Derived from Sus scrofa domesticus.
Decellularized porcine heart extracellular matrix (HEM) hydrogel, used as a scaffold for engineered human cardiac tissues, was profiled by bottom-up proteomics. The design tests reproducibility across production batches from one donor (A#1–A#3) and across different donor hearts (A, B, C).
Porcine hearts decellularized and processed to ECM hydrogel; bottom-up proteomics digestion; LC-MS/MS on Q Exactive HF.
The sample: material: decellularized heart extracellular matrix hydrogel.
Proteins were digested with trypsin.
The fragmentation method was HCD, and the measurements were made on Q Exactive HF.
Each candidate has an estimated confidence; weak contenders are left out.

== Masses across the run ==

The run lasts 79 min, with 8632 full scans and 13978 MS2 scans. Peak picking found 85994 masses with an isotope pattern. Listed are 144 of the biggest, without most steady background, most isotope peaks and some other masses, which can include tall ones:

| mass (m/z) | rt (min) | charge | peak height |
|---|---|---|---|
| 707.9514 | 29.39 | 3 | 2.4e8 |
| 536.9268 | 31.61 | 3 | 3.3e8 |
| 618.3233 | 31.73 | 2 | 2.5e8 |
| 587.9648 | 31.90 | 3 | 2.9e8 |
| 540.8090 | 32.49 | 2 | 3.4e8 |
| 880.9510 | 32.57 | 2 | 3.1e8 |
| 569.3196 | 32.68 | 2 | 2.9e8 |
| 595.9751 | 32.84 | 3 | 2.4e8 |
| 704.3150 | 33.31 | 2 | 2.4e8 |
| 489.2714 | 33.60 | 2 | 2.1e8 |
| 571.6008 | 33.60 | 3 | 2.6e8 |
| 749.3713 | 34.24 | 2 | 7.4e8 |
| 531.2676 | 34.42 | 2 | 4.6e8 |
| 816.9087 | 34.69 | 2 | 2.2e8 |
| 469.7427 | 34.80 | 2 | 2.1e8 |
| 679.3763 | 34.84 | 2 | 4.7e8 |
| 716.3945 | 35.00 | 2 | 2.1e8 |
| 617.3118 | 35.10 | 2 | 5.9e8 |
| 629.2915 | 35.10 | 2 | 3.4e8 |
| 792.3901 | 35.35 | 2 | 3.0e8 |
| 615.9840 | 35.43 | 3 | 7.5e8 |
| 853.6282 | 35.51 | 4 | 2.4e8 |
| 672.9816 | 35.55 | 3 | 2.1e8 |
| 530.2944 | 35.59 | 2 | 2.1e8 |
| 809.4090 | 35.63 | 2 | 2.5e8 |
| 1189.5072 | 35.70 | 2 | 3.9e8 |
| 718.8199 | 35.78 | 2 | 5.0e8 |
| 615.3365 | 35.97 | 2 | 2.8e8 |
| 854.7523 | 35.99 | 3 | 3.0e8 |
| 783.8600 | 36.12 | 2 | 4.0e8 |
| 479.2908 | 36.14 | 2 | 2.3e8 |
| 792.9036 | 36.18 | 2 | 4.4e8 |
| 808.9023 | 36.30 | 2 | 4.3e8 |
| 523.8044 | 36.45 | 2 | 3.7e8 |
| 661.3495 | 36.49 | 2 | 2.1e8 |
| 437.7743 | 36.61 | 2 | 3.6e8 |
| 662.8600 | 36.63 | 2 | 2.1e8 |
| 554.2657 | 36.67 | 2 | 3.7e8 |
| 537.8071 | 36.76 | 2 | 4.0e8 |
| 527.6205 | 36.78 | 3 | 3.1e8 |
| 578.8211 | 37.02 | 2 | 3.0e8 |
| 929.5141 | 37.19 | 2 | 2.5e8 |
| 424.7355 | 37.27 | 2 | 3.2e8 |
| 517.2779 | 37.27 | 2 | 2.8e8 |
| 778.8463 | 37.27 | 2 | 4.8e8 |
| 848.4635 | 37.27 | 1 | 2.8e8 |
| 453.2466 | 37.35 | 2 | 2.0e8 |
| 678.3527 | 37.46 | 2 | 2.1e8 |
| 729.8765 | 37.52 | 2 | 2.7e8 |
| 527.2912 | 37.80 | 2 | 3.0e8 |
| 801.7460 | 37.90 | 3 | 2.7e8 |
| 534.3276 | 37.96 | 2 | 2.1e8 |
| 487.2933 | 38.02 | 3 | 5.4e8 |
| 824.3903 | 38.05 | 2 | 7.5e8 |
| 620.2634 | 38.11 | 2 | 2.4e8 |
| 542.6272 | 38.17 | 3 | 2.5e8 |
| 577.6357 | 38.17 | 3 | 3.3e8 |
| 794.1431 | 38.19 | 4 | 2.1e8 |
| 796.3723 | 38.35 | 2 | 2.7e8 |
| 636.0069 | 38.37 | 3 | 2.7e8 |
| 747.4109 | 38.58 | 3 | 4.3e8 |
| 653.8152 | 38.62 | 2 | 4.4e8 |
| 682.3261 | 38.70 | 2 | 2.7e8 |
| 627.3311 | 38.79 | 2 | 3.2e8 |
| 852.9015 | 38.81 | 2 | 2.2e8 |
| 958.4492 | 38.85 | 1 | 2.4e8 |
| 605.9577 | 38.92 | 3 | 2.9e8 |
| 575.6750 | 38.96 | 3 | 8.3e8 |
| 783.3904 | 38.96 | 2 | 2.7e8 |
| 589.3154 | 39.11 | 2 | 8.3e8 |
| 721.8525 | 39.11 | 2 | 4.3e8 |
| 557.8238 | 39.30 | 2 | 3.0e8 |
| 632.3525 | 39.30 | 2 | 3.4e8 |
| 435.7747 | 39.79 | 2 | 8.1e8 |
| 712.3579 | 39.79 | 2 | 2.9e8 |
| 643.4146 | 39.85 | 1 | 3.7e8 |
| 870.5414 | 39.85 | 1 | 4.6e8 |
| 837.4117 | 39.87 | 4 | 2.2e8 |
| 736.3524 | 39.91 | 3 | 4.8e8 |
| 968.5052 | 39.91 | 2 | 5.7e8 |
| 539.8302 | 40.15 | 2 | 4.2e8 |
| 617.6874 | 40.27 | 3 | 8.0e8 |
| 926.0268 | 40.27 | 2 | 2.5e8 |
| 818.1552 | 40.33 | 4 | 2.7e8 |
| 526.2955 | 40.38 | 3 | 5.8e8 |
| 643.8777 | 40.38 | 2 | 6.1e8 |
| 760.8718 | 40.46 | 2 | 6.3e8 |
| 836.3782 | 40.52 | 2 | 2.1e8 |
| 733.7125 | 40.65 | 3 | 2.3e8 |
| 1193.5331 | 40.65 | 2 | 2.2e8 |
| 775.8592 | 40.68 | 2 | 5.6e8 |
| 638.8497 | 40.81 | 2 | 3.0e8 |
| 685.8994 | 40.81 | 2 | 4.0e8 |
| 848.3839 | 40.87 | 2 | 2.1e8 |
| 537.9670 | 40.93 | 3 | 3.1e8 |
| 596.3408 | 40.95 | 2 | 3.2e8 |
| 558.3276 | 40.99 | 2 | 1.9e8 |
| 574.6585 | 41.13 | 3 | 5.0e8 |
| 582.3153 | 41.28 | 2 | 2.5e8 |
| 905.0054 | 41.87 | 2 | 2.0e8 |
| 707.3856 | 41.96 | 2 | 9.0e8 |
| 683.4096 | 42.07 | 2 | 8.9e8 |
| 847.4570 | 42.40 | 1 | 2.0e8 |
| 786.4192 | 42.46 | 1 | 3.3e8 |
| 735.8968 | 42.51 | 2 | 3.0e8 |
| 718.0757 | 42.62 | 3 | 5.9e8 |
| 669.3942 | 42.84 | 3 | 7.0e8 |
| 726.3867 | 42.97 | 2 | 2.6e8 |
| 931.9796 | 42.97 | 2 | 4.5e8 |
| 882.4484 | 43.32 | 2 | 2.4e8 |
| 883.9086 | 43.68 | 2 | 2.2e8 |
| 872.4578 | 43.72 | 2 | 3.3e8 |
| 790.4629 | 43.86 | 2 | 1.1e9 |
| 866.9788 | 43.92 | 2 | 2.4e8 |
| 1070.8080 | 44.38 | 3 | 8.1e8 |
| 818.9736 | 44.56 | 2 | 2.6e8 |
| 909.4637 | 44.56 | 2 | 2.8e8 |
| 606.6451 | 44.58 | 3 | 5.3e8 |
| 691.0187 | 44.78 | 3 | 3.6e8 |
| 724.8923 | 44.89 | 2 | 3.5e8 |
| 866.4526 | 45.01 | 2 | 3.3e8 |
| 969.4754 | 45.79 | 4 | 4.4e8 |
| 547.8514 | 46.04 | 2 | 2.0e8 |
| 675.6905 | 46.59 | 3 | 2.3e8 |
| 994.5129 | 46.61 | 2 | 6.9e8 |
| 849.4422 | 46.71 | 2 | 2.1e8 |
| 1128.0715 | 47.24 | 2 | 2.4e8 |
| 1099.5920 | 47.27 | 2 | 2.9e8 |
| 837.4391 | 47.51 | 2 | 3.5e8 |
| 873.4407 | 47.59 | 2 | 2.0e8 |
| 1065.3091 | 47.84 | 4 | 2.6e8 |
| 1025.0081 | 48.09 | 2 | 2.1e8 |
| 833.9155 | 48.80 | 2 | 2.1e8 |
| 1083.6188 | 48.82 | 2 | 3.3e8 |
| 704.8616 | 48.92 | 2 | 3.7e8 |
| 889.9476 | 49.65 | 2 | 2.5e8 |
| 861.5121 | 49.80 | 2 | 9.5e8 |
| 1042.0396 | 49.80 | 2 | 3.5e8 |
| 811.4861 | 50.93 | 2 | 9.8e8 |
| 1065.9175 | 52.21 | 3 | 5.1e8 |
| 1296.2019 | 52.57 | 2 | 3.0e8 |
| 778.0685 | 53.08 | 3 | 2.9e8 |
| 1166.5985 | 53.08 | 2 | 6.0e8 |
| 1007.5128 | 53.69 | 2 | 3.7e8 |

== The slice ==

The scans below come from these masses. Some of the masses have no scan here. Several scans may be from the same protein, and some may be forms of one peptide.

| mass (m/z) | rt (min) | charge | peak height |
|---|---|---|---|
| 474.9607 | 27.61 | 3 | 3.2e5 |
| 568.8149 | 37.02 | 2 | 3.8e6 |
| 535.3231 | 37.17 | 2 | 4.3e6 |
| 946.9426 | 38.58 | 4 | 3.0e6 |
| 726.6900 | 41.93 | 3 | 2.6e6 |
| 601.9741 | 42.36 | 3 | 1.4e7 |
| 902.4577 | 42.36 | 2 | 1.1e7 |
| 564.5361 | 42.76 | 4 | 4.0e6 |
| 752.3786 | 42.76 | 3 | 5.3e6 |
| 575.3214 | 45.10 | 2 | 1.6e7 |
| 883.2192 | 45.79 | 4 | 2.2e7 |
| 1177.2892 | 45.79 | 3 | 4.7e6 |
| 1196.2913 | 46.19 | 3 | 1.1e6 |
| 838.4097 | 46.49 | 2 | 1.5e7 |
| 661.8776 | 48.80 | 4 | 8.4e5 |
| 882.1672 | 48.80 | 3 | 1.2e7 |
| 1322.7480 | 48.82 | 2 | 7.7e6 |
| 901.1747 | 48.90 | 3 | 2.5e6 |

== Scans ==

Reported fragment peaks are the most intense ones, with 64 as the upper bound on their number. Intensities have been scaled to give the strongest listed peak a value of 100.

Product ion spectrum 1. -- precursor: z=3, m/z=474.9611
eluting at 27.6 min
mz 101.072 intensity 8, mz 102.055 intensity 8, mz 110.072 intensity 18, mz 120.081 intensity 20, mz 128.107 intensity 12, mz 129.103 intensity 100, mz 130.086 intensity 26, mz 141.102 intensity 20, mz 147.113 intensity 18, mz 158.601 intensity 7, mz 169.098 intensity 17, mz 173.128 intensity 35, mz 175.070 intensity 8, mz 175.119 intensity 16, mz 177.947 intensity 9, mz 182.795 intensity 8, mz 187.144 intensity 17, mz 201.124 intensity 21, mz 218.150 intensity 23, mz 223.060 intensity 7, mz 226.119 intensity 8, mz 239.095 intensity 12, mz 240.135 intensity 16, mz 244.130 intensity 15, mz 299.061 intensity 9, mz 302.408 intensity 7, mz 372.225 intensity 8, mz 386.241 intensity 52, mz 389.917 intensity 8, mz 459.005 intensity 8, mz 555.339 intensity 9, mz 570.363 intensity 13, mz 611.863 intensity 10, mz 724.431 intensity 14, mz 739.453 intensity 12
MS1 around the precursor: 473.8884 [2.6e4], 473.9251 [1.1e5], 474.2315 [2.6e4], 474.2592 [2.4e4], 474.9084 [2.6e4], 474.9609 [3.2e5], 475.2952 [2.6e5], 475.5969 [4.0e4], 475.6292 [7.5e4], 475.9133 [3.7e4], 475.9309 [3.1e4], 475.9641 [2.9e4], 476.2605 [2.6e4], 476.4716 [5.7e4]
Fragment assignments: 129.103 is y1-H2O, 130.086 is y1-NH3, 147.113 is y1, 173.128 is a2, 201.124 is b2, 218.150 is y2, 240.135 is internal-PAA, 372.225 is internal-KDK, 386.241 is y4, 555.339 is y11²⁺, 570.363 is y6
Proposed sequence: VTIKDKPAAIPAAK, probability 90%

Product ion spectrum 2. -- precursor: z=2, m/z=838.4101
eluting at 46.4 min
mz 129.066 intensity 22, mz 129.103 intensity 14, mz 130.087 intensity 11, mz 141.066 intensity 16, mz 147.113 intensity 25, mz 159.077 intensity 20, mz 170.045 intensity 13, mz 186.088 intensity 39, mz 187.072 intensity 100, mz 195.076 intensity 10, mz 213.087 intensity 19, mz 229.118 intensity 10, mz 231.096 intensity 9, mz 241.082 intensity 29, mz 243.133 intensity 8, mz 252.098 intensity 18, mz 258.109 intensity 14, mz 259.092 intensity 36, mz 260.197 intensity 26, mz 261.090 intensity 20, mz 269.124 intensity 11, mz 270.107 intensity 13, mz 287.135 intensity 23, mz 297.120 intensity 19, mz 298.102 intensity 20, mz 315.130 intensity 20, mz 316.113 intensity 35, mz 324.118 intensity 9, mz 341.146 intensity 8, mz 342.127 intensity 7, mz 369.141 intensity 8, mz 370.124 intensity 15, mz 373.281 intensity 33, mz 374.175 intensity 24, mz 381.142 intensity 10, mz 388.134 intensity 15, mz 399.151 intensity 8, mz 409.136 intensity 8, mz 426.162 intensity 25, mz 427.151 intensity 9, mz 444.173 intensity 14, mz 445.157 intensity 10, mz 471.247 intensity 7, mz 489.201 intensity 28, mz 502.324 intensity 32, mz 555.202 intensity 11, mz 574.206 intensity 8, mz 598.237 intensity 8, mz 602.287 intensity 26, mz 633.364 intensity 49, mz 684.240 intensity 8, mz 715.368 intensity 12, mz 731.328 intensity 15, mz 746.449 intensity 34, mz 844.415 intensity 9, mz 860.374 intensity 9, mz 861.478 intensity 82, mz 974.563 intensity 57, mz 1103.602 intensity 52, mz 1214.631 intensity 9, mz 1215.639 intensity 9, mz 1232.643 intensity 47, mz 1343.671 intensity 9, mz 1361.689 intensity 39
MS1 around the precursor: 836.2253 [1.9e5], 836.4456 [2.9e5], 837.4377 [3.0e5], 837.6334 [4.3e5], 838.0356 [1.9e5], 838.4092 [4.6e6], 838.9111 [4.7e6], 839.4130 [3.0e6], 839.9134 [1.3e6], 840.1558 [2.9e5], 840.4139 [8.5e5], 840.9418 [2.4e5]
Fragment assignments: 129.066 is b2, 129.103 is y1-H2O, 130.087 is y1-NH3, 147.113 is y1, 159.077 is internal-GE-CO, 186.088 is b3, 187.072 is internal-GE, 229.118 is internal-ID, 231.096 is internal-EE-CO, 241.082 is internal-EE-H2O, 243.133 is internal-EI, 258.109 is internal-AGE, 259.092 is internal-EE, 260.197 is y2, 261.090 is internal-ME, 287.135 is a4, 297.120 is b4-H2O, 298.102 is internal-GEE-H2O, 315.130 is b4, 316.113 is internal-GEE, 370.124 is internal-EEE-H2O, 373.281 is y3, 374.175 is internal-IME, 388.134 is internal-EEE, 426.162 is b5-H2O, 444.173 is b5, 445.157 is internal-GEEE, 471.247 is internal-EIDI, 489.201 is internal-DIME, 502.324 is y4, 555.202 is b6-H2O, 633.364 is y5, 746.449 is y6, 861.478 is y7, 974.563 is y8, 1103.602 is y9, 1214.631 is y10-H2O, 1215.639 is y10-H2O isotope, 1232.643 is y10, 1343.671 is y11-H2O, 1361.689 is y11
Proposed sequence: GAGEEEEIDIMELLK, probability 99%

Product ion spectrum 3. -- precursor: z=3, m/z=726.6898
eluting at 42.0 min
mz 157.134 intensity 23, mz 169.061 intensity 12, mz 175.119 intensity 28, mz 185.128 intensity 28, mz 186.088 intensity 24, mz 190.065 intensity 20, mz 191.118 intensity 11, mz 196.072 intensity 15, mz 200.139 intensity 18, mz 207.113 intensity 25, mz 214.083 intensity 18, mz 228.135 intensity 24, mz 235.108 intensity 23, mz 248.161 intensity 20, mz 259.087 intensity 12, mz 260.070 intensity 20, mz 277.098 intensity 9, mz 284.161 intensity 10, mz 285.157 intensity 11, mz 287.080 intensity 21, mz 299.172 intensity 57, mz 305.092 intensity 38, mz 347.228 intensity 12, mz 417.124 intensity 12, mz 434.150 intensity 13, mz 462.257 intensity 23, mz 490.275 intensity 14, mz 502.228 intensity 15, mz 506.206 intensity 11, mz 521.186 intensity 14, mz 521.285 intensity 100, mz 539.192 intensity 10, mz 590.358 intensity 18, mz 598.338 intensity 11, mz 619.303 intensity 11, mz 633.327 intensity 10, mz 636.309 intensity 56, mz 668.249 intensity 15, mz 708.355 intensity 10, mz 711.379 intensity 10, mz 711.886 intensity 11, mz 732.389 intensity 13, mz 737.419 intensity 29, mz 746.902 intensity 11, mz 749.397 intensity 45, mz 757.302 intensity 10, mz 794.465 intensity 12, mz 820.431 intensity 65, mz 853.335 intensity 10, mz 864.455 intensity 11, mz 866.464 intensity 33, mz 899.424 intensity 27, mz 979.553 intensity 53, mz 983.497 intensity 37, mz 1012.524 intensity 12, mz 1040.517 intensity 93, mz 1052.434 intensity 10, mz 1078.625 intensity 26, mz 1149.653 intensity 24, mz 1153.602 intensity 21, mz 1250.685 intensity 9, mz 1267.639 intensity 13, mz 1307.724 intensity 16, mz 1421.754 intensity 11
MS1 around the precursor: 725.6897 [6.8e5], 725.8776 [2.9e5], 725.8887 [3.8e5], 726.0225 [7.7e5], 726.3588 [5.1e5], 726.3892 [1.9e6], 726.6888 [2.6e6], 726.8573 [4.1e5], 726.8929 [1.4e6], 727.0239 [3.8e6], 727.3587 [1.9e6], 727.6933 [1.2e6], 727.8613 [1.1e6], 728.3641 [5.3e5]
Fragment assignments: 190.065 is a1, 248.161 is y2, 277.098 is a2, 287.080 is b2-H2O, 305.092 is b2, 347.228 is y3, 434.150 is b3-H2O, 462.257 is y4, 490.275 is y8²⁺, 521.186 is b4-H2O, 539.192 is b4, 590.358 is y5, 668.249 is b5-H2O, 711.379 is y13²⁺, 711.886 is y13²⁺ isotope, 737.419 is y6, 746.902 is y14²⁺, 757.302 is b6, 820.431 is y15²⁺, 853.335 is b7-H2O, 866.464 is y7, 979.553 is y8, 1078.625 is y9, 1149.653 is y10, 1250.685 is y11, 1307.724 is y12, 1421.754 is y13
Proposed sequence: [Carbamidomethyl]-C[Carbamidomethyl]SFSFANGTAVLEFKDVTK, probability 75%

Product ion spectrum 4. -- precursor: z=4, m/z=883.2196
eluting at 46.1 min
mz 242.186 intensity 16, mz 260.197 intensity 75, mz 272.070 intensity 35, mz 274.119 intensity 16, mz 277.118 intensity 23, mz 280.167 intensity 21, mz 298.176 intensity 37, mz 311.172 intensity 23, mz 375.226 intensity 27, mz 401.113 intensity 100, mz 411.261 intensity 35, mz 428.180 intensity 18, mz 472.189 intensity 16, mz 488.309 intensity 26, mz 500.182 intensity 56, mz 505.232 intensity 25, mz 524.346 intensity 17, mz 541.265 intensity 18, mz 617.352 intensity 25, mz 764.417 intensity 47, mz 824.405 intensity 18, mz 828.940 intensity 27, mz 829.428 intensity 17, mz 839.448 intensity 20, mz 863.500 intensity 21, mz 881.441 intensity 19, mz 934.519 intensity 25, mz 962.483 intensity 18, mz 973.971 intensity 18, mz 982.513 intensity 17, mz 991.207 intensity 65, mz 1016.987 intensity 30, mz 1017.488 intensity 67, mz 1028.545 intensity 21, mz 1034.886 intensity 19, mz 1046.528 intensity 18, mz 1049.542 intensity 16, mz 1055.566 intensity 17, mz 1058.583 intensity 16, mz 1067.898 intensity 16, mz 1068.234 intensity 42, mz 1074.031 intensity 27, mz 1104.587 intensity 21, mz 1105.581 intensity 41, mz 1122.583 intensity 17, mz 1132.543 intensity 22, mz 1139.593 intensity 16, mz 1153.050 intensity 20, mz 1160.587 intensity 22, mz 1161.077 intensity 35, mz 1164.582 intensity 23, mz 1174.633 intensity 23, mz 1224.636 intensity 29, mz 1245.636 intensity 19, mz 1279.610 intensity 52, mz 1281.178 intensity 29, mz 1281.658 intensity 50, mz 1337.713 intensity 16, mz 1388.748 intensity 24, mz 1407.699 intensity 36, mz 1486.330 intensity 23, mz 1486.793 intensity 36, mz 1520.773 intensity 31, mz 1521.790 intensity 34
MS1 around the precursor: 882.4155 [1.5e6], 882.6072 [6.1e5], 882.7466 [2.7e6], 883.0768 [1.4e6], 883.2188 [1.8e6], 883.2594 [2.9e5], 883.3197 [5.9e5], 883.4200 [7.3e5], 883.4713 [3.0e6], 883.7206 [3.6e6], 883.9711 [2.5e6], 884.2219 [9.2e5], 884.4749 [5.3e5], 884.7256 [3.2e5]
Fragment assignments: 242.186 is y2-H2O, 260.197 is y2, 280.167 is internal-PVT-H2O, 298.176 is internal-PVT, 311.172 is b3-H2O, 375.226 is y3, 411.261 is internal-PVTL, 488.309 is y4, 505.232 is internal-FEID, 524.346 is internal-PVTLI, 541.265 is b5-H2O, 617.352 is y5, 764.417 is y6, 863.500 is y7, 934.519 is y8, 991.207 is y26³⁺, 1046.528 is y18²⁺, 1049.542 is y9, 1067.898 is y28³⁺, 1068.234 is y28³⁺ isotope, 1139.593 is y30³⁺, 1160.587 is y20²⁺, 1164.582 is y10, 1174.633 is b21-H2O²⁺, 1224.636 is y21²⁺, 1279.610 is y11, 1281.178 is y22²⁺, 1337.713 is y23²⁺, 1407.699 is y12, 1520.773 is y13, 1521.790 is b27²⁺
Proposed sequence: LSQTEPVTLIKDIENQTVLKDDDAVFEIDIK, probability 99%

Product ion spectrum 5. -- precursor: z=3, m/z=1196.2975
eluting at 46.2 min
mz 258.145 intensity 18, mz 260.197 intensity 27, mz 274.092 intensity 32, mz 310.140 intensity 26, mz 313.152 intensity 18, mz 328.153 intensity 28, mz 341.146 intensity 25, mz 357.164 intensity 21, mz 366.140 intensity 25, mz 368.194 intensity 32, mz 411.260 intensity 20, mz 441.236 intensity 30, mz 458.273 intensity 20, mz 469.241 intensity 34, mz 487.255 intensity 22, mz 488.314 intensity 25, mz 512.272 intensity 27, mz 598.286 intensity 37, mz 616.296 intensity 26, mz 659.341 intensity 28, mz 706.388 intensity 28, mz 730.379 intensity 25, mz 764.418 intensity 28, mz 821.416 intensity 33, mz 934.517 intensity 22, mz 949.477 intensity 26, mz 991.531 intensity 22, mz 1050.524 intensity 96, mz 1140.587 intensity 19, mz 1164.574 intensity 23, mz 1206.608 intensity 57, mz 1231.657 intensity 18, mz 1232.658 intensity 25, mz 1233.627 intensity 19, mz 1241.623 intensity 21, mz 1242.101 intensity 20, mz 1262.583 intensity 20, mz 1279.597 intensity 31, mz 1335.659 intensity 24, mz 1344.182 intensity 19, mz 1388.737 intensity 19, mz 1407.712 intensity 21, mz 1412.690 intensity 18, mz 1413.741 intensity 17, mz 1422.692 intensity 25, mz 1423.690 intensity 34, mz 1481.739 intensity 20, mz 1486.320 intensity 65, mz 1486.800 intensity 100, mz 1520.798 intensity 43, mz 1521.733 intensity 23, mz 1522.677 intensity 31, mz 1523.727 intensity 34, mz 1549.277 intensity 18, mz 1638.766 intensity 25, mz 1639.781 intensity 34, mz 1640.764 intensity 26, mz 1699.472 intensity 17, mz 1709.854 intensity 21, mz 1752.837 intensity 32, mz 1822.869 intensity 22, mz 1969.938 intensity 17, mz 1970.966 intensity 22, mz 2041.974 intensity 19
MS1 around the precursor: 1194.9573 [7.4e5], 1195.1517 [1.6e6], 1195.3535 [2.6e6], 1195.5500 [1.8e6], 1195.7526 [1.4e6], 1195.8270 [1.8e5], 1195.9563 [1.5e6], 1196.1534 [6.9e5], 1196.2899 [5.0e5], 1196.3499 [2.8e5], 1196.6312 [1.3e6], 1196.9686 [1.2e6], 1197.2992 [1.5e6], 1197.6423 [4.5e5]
Fragment assignments: 258.145 is b2, 260.197 is y2, 310.140 is internal-TEP-H2O, 328.153 is internal-TEP, 368.194 is b3-H2O, 411.260 is internal-PVTL, 469.241 is b4-H2O, 487.255 is b4, 488.314 is y4, 598.286 is b5-H2O, 616.296 is b5, 764.418 is y6, 934.517 is y8, 1164.574 is y10, 1262.583 is y11-NH3, 1279.597 is y11, 1407.712 is y12, 1486.320 is y26²⁺, 1520.798 is y13
Proposed sequence: [Carbamidomethyl]-LSQTEPVTLIKDIENQTVLKDDDAVFEIDIK, probability 35%

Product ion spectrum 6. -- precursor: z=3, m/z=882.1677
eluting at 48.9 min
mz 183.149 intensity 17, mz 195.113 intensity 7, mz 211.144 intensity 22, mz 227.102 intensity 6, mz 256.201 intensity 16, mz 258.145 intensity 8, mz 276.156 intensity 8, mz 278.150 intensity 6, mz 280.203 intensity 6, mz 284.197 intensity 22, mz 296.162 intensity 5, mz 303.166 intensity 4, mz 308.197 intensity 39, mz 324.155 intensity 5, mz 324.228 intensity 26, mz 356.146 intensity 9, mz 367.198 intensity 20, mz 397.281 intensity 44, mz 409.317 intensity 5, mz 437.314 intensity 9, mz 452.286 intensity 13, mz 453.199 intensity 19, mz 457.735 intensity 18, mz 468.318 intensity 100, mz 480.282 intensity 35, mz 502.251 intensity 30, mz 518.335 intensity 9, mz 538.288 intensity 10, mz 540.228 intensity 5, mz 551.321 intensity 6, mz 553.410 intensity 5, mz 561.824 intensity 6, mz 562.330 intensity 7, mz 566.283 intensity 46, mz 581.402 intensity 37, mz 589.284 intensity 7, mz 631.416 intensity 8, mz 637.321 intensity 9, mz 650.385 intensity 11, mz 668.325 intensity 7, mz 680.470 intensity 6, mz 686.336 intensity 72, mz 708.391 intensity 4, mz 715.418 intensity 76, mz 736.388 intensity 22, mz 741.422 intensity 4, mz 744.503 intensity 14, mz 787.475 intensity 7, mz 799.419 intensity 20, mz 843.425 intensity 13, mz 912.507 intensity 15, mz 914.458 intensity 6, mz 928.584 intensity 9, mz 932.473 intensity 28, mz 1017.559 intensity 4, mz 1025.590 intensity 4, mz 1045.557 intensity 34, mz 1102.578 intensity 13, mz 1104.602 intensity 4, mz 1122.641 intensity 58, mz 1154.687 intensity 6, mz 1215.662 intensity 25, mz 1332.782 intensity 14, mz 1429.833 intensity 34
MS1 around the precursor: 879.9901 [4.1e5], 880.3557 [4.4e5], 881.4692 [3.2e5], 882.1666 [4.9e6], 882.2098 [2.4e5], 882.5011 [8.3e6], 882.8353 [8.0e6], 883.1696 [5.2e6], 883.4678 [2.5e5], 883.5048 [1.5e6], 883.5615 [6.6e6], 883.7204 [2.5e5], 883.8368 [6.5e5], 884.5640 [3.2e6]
Fragment assignments: 258.145 is y2-H2O, 276.156 is y2, 278.150 is internal-PPT-H2O, 296.162 is internal-PPT, 308.197 is internal-IPP, 324.155 is internal-PPE, 324.228 is internal-IPL, 356.146 is internal-PEE, 367.198 is internal-PPTA, 437.314 is internal-IPLL, 453.199 is internal-PPEE, 480.282 is internal-PPTAI, 502.251 is y4, 518.335 is internal-PPIPL, 540.228 is internal-PSPEE, 561.824 is y10²⁺, 562.330 is y10²⁺ isotope, 566.283 is internal-PPEEI, 589.284 is y5, 631.416 is internal-PPIPLL, 668.325 is y6-H2O, 686.336 is y6, 708.391 is a7, 715.418 is y13²⁺, 736.388 is b7, 799.419 is y7, 912.507 is y8, 1025.590 is y9, 1102.578 is b11, 1122.641 is y10, 1215.662 is b12, 1332.782 is y12, 1429.833 is y13
Proposed sequence: AVPPEEIPPTAIPPIPLLLPSPEEK, probability 99%

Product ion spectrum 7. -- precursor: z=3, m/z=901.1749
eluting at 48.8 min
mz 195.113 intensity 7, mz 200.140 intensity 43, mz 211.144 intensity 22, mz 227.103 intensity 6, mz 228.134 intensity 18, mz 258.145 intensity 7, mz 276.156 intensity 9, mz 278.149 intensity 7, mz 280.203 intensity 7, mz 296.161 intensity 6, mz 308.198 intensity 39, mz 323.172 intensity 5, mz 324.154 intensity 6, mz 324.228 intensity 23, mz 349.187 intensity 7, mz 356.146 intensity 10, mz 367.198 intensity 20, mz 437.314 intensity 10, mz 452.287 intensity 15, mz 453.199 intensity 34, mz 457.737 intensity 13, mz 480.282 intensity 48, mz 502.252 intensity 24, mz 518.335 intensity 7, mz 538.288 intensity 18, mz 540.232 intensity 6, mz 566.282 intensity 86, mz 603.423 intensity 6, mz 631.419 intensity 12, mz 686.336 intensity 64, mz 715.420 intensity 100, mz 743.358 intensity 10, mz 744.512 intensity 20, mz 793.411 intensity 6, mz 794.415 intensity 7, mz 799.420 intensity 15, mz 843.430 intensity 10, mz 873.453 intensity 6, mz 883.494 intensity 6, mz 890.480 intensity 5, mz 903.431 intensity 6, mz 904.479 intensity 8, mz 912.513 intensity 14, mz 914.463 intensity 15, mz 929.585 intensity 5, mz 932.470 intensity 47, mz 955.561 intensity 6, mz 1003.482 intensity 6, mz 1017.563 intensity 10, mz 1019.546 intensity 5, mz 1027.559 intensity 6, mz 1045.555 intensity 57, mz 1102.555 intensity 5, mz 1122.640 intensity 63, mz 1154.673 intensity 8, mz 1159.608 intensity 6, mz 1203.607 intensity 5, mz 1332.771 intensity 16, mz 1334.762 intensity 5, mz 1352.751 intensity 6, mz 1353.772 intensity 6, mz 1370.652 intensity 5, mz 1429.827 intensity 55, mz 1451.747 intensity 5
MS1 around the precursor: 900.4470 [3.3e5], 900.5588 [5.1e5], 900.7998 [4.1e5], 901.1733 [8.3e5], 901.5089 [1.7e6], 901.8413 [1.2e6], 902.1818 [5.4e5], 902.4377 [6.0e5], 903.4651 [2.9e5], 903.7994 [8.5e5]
Fragment assignments: 200.140 is a2, 228.134 is b2, 258.145 is y2-H2O, 276.156 is y2, 278.149 is internal-PPT-H2O, 296.161 is internal-PPT, 308.198 is internal-IPP, 324.154 is internal-PPE, 324.228 is internal-IPL, 356.146 is internal-PEE, 367.198 is internal-PPTA, 437.314 is internal-IPLL, 453.199 is internal-PPEE, 480.282 is internal-PPTAI, 502.252 is y4, 518.335 is internal-PPIPL, 540.232 is internal-PSPEE, 566.282 is internal-PPEEI, 631.419 is internal-PPIPLL, 686.336 is y6, 715.420 is y13²⁺, 793.411 is b7, 799.420 is y7, 912.513 is y8, 1122.640 is y10, 1159.608 is b11, 1332.771 is y12, 1429.827 is y13
Proposed sequence: [Carbamidomethyl]-AVPPEEIPPTAIPPIPLLLPSPEEK, probability 35%

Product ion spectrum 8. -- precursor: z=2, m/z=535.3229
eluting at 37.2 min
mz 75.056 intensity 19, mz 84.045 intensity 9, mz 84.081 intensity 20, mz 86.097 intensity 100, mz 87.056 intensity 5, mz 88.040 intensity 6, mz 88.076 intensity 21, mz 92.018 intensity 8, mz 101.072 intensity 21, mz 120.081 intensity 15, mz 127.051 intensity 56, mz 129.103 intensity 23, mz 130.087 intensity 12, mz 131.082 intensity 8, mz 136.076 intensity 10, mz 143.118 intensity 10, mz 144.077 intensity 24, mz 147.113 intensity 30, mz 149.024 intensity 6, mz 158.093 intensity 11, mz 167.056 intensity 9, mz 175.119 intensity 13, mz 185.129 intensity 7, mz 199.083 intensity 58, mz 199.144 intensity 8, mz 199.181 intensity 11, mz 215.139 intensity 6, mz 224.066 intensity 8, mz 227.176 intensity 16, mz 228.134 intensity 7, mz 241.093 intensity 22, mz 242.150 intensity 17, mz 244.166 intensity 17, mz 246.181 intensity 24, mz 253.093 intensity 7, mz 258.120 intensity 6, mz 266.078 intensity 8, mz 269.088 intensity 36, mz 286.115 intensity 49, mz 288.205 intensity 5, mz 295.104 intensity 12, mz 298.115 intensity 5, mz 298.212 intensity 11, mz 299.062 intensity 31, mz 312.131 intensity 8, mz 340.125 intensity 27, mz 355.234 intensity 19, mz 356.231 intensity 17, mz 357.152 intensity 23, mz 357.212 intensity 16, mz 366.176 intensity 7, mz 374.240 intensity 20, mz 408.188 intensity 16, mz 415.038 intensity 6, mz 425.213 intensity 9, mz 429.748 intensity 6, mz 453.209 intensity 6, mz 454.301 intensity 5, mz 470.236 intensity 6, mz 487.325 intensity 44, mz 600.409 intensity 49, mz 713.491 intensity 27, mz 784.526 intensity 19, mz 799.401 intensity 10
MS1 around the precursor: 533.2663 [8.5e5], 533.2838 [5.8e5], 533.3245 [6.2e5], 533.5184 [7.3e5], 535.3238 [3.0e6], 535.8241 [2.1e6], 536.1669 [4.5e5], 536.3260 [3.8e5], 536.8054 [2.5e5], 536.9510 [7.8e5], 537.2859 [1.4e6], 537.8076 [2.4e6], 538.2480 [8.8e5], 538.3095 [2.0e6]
Fragment assignments: 84.045 is Q-NH3 immonium, 84.081 is K-NH3 immonium, 86.097 is L/I immonium, 87.056 is N immonium, 101.072 is Q immonium, 129.103 is y1-H2O, 130.087 is y1-NH3, 144.077 is a1, 147.113 is y1, 185.129 is internal-AL, 199.181 is internal-LL-CO, 227.176 is internal-LL, 228.134 is internal-QV, 242.150 is internal-LQ, 244.166 is y4²⁺, 246.181 is y2, 258.120 is a2, 269.088 is b2-NH3, 286.115 is b2, 298.212 is internal-ALL, 340.125 is b3-NH3, 355.234 is internal-LLQ, 356.231 is y3-H2O, 357.152 is b3, 357.212 is y3-NH3, 374.240 is y3, 453.209 is b4-NH3, 454.301 is internal-LLQV, 470.236 is b4, 487.325 is y4, 600.409 is y5, 713.491 is y6, 784.526 is y7
Proposed sequence: [Carbamidomethyl]-NNALLLQVK, probability 55%

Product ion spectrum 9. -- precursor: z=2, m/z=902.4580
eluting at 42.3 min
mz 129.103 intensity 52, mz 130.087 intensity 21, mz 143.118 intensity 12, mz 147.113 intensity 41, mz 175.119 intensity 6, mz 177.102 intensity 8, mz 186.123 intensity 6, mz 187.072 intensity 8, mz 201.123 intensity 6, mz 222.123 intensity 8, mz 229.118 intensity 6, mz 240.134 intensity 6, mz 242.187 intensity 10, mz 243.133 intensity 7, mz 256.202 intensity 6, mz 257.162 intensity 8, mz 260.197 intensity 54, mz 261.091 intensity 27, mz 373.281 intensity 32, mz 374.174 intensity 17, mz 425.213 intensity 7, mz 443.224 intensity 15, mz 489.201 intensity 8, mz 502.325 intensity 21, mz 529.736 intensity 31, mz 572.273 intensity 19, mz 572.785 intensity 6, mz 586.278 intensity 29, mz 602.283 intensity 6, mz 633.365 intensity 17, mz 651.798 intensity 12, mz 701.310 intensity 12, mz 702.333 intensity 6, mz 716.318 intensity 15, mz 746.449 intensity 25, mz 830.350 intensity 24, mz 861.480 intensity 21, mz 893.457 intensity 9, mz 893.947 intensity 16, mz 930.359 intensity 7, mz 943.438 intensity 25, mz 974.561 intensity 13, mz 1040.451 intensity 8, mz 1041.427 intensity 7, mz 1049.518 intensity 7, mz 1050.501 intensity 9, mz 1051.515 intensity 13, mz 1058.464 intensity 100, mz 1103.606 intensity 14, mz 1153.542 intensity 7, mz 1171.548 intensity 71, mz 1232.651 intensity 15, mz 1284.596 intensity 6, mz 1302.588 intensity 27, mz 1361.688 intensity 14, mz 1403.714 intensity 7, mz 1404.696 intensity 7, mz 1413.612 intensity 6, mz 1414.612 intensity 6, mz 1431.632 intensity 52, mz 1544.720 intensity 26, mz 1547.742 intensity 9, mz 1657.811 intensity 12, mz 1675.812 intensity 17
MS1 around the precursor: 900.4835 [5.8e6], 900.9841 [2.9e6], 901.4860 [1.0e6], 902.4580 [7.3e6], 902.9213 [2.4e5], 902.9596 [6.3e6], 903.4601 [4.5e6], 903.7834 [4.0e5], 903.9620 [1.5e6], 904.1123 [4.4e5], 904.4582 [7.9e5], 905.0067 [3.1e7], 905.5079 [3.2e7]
Relative to scan 2, this peptide measures about 128.10 Da heavier. The peaks in common include that scan's y4, y5, y6, y7, y8, y9, y10 and y11. Moved by the same mass: that scan's b2 to 257.162 (b3 here), b4 to 443.224 (b5 here), b5 to 572.273 (b6 here).
Fragment assignments: 129.103 is y1-H2O, 130.087 is y1-NH3, 147.113 is y1, 186.123 is b2, 187.072 is internal-GE, 201.123 is internal-ID-CO, 229.118 is internal-ID, 240.134 is b3-NH3, 242.187 is y2-H2O, 243.133 is internal-EI, 257.162 is b3, 260.197 is y2, 261.091 is internal-ME, 373.281 is y3, 374.174 is internal-IME, 425.213 is b5-H2O, 443.224 is b5, 489.201 is internal-DIME, 502.325 is y4, 529.736 is b10²⁺, 572.273 is b6, 586.278 is b11²⁺, 633.365 is y5, 651.798 is b12²⁺, 701.310 is b7, 716.318 is b13²⁺, 746.449 is y6, 830.350 is b8, 861.480 is y7, 893.457 is precursor-H2O²⁺, 893.947 is precursor-NH3²⁺, 943.438 is b9, 974.561 is y8, 1040.451 is b10-H2O, 1058.464 is b10, 1103.606 is y9, 1153.542 is b11-H2O, 1171.548 is b11, 1232.651 is y10, 1302.588 is b12, 1361.688 is y11, 1413.612 is b13-H2O, 1414.612 is b13-NH3, 1431.632 is b13, 1544.720 is b14, 1547.742 is y13, 1657.811 is b15, 1675.812 is y15
Proposed sequence: KGAGEEEEIDIMELLK, probability 99%

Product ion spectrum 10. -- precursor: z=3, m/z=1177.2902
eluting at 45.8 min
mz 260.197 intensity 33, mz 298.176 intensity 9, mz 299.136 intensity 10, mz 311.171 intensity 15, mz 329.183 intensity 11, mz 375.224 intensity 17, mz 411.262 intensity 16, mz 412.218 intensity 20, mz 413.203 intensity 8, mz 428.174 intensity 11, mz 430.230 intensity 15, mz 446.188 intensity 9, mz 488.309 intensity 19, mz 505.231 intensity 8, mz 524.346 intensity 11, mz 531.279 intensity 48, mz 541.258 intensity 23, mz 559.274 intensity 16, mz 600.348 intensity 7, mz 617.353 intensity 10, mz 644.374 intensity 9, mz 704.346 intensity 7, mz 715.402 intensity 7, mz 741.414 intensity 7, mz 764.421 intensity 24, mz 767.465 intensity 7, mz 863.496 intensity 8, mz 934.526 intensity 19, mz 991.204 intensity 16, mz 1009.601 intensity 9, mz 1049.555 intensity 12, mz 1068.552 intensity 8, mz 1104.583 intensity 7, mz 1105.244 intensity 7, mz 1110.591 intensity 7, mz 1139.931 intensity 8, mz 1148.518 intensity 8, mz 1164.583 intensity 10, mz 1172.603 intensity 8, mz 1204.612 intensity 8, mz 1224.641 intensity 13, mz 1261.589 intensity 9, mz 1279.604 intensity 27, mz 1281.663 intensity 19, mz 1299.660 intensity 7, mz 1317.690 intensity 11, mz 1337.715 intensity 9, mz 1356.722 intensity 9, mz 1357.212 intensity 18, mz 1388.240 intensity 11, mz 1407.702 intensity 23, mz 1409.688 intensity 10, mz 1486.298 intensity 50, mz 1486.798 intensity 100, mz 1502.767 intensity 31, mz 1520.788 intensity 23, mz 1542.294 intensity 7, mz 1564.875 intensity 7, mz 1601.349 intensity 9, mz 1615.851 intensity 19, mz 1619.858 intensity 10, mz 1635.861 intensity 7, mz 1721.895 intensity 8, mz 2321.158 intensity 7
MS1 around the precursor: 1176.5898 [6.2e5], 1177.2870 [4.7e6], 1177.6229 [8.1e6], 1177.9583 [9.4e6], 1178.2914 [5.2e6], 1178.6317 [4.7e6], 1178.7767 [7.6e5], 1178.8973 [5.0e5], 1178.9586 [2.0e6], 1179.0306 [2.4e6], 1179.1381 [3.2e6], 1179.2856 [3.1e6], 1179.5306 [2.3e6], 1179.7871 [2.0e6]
The same neutral mass as scan 4, at another charge and at about the same time. The peaks in common include that scan's y8, y9, y10, y11, y12, y13, y21²⁺ and y23²⁺.
Fragment assignments: 260.197 is y2, 298.176 is internal-PVT, 311.171 is b3-H2O, 329.183 is b3, 375.224 is y3, 411.262 is internal-PVTL, 412.218 is b4-H2O, 413.203 is b4-NH3, 430.230 is b4, 446.188 is internal-SQTE, 488.309 is y4, 505.231 is internal-FEID, 524.346 is internal-PVTLI, 531.279 is a5, 541.258 is b5-H2O, 559.274 is b5, 617.353 is y5, 764.421 is y6, 863.496 is y7, 934.526 is y8, 1049.555 is y9, 1110.591 is y29³⁺, 1164.583 is y10, 1224.641 is y21²⁺, 1261.589 is y11-H2O, 1279.604 is y11, 1337.715 is y23²⁺, 1388.240 is y24²⁺, 1407.702 is y12, 1486.298 is y26²⁺, 1486.798 is y26²⁺ isotope, 1502.767 is y13-H2O, 1520.788 is y13, 1601.349 is y28²⁺, 1619.858 is y14
Proposed sequence: LSQTEPVTLIKDIENQTVLKDDDAVFEIDIK, probability 99%

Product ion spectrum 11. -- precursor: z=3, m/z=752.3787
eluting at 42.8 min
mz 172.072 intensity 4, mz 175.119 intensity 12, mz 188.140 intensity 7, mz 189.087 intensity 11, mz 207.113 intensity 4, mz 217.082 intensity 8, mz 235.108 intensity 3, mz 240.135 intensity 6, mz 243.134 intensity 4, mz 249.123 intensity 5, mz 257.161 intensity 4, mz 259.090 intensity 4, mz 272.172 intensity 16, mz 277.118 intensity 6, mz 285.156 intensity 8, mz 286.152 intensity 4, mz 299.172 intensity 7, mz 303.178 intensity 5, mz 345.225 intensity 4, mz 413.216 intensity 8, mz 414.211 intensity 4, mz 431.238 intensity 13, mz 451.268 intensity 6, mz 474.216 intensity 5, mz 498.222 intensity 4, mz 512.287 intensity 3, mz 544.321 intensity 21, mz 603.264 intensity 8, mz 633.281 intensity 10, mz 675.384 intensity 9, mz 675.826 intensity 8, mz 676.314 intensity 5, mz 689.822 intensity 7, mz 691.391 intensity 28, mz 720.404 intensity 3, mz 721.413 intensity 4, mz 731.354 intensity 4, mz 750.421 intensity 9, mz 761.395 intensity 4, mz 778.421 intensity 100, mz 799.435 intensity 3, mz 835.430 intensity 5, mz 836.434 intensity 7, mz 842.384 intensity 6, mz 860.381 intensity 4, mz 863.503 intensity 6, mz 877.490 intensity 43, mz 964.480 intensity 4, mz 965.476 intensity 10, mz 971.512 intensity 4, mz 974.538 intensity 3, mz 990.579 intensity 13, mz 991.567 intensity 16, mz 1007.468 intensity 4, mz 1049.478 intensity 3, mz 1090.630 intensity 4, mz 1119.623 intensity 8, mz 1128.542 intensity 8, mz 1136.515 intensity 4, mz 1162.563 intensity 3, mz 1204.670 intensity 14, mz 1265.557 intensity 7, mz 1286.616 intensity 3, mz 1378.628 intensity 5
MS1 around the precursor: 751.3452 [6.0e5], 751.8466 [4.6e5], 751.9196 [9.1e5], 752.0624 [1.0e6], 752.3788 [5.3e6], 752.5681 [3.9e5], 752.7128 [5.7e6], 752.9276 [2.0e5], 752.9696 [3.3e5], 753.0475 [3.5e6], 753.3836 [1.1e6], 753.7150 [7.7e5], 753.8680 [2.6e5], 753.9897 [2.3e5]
Fragment assignments: 175.119 is y1, 189.087 is a2, 207.113 is internal-SF-CO, 217.082 is b2, 235.108 is internal-SF, 243.134 is internal-EL, 249.123 is internal-EF-CO, 259.090 is internal-EE, 277.118 is internal-EF, 286.152 is y2-NH3, 303.178 is y2, 414.211 is y3-NH3, 431.238 is y3, 474.216 is b4, 544.321 is y4, 603.264 is b5, 633.281 is b10²⁺, 689.822 is b11²⁺, 691.391 is y5, 731.354 is b6, 761.395 is y6-NH3, 778.421 is y6, 842.384 is b7-H2O, 877.490 is y7, 990.579 is y8, 1007.468 is b8, 1119.623 is y9, 1136.515 is b9, 1265.557 is b10, 1378.628 is b11
Proposed sequence: SEKEEKEFEELVSFIQQR, probability 99%
Probable second peptide in the scan: DTGTYEDFVEGLR (2+, m/z 751.35): 345.225 is y3, 720.404 is y6, 835.430 is y7, 964.480 is y8

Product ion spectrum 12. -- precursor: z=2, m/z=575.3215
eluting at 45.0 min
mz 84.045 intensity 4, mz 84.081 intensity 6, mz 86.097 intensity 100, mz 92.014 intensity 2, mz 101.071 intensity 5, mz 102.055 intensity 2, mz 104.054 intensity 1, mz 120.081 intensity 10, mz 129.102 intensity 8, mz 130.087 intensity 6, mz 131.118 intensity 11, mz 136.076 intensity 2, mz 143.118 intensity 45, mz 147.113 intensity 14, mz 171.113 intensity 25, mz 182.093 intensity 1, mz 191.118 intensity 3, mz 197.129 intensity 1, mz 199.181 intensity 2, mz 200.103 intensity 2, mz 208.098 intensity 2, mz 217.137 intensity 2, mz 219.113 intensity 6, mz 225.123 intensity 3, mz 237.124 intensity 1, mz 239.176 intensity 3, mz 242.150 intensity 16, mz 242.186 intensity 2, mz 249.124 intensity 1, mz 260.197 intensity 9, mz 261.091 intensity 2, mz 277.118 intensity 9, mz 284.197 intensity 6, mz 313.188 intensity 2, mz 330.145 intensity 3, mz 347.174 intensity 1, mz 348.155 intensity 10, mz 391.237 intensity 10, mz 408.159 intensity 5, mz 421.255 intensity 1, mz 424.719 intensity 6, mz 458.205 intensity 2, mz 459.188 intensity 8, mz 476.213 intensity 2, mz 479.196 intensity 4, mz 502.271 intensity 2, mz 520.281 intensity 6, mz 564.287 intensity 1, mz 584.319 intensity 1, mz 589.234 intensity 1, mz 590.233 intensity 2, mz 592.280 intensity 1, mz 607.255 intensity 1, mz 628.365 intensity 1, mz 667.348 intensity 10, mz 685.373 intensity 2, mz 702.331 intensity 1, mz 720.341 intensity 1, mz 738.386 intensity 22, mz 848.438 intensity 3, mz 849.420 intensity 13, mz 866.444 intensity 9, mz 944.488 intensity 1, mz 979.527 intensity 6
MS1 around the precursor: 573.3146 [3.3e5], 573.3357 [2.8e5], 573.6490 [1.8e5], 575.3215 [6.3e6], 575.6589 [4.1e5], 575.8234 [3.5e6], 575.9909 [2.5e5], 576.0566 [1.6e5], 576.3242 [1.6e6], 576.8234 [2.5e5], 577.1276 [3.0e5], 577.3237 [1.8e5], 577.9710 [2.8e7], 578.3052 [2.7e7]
Fragment assignments: 84.045 is E-H2O immonium, 84.081 is K-NH3 immonium, 86.097 is L/I immonium, 101.071 is Q immonium, 102.055 is E immonium, 104.054 is M immonium, 120.081 is F immonium, 129.102 is y1-H2O, 130.087 is y1-NH3, 143.118 is a2, 147.113 is y1, 171.113 is b2, 191.118 is internal-AF-CO, 200.103 is internal-QA, 219.113 is internal-AF, 242.150 is internal-LQ, 242.186 is y2-H2O, 249.124 is internal-FE-CO, 260.197 is y2, 261.091 is internal-EM, 277.118 is internal-FE, 284.197 is b3, 313.188 is internal-LQA, 330.145 is internal-AFE-H2O, 347.174 is internal-QAF, 348.155 is internal-AFE, 391.237 is y3, 408.159 is internal-FEM, 424.719 is y7-H2O²⁺, 476.213 is internal-QAFE, 479.196 is internal-AFEM, 502.271 is y4-H2O, 520.281 is y4, 667.348 is y5, 738.386 is y6, 848.438 is y7-H2O, 849.420 is y7-NH3, 866.444 is y7, 979.527 is y8
Proposed sequence: GLLQAFEMLK, probability 99%

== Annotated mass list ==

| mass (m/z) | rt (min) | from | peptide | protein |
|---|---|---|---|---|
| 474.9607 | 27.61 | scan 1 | VTIKDKPAAIPAAK | Titin (A0A480SN35) |
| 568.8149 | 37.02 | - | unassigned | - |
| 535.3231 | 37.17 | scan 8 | [Carbamidomethyl]-NNALLLQVK (uncertain) | Titin (A0A480SN35), if the peptide is right |
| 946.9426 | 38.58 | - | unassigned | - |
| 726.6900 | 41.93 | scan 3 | [Carbamidomethyl]-C[Carbamidomethyl]SFSFANGTAVLEFKDVTK (uncertain) | Titin (A0A480SN35), if the peptide is right |
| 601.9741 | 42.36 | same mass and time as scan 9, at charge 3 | KGAGEEEEIDIMELLK | Titin (A0A480SN35) |
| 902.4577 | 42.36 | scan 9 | KGAGEEEEIDIMELLK | Titin (A0A480SN35) |
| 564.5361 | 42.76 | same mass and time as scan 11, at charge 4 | SEKEEKEFEELVSFIQQR | Titin (A0A480SN35) |
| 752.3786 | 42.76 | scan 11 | SEKEEKEFEELVSFIQQR | Titin (A0A480SN35) |
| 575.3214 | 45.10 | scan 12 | GLLQAFEMLK | Titin (A0A480SN35) |
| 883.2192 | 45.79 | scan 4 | LSQTEPVTLIKDIENQTVLKDDDAVFEIDIK | Titin (A0A480SN35) |
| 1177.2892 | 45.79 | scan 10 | LSQTEPVTLIKDIENQTVLKDDDAVFEIDIK | Titin (A0A480SN35) |
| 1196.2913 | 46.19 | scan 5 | [Carbamidomethyl]-LSQTEPVTLIKDIENQTVLKDDDAVFEIDIK (only a guess) | Titin (A0A480SN35), if the peptide is right |
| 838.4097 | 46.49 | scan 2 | GAGEEEEIDIMELLK | Titin (A0A480SN35) |
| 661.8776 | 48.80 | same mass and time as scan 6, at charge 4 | AVPPEEIPPTAIPPIPLLLPSPEEK | Titin (A0A480SN35) |
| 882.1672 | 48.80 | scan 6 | AVPPEEIPPTAIPPIPLLLPSPEEK | Titin (A0A480SN35) |
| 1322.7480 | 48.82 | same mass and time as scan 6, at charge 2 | AVPPEEIPPTAIPPIPLLLPSPEEK | Titin (A0A480SN35) |
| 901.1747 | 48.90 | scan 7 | [Carbamidomethyl]-AVPPEEIPPTAIPPIPLLLPSPEEK (only a guess) | Titin (A0A480SN35), if the peptide is right |

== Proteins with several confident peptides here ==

- Scans 1, 2, 4, 6, 9, 10, 11 and 12: 7 peptides of Titin (A0A480SN35). These scans cover residues 3900-3913, 4036-4051, 4072-4081, 4099-4147 and 4418-4442 of its 28113 residues. Scans 3, 5, 7 and 8 may belong here too.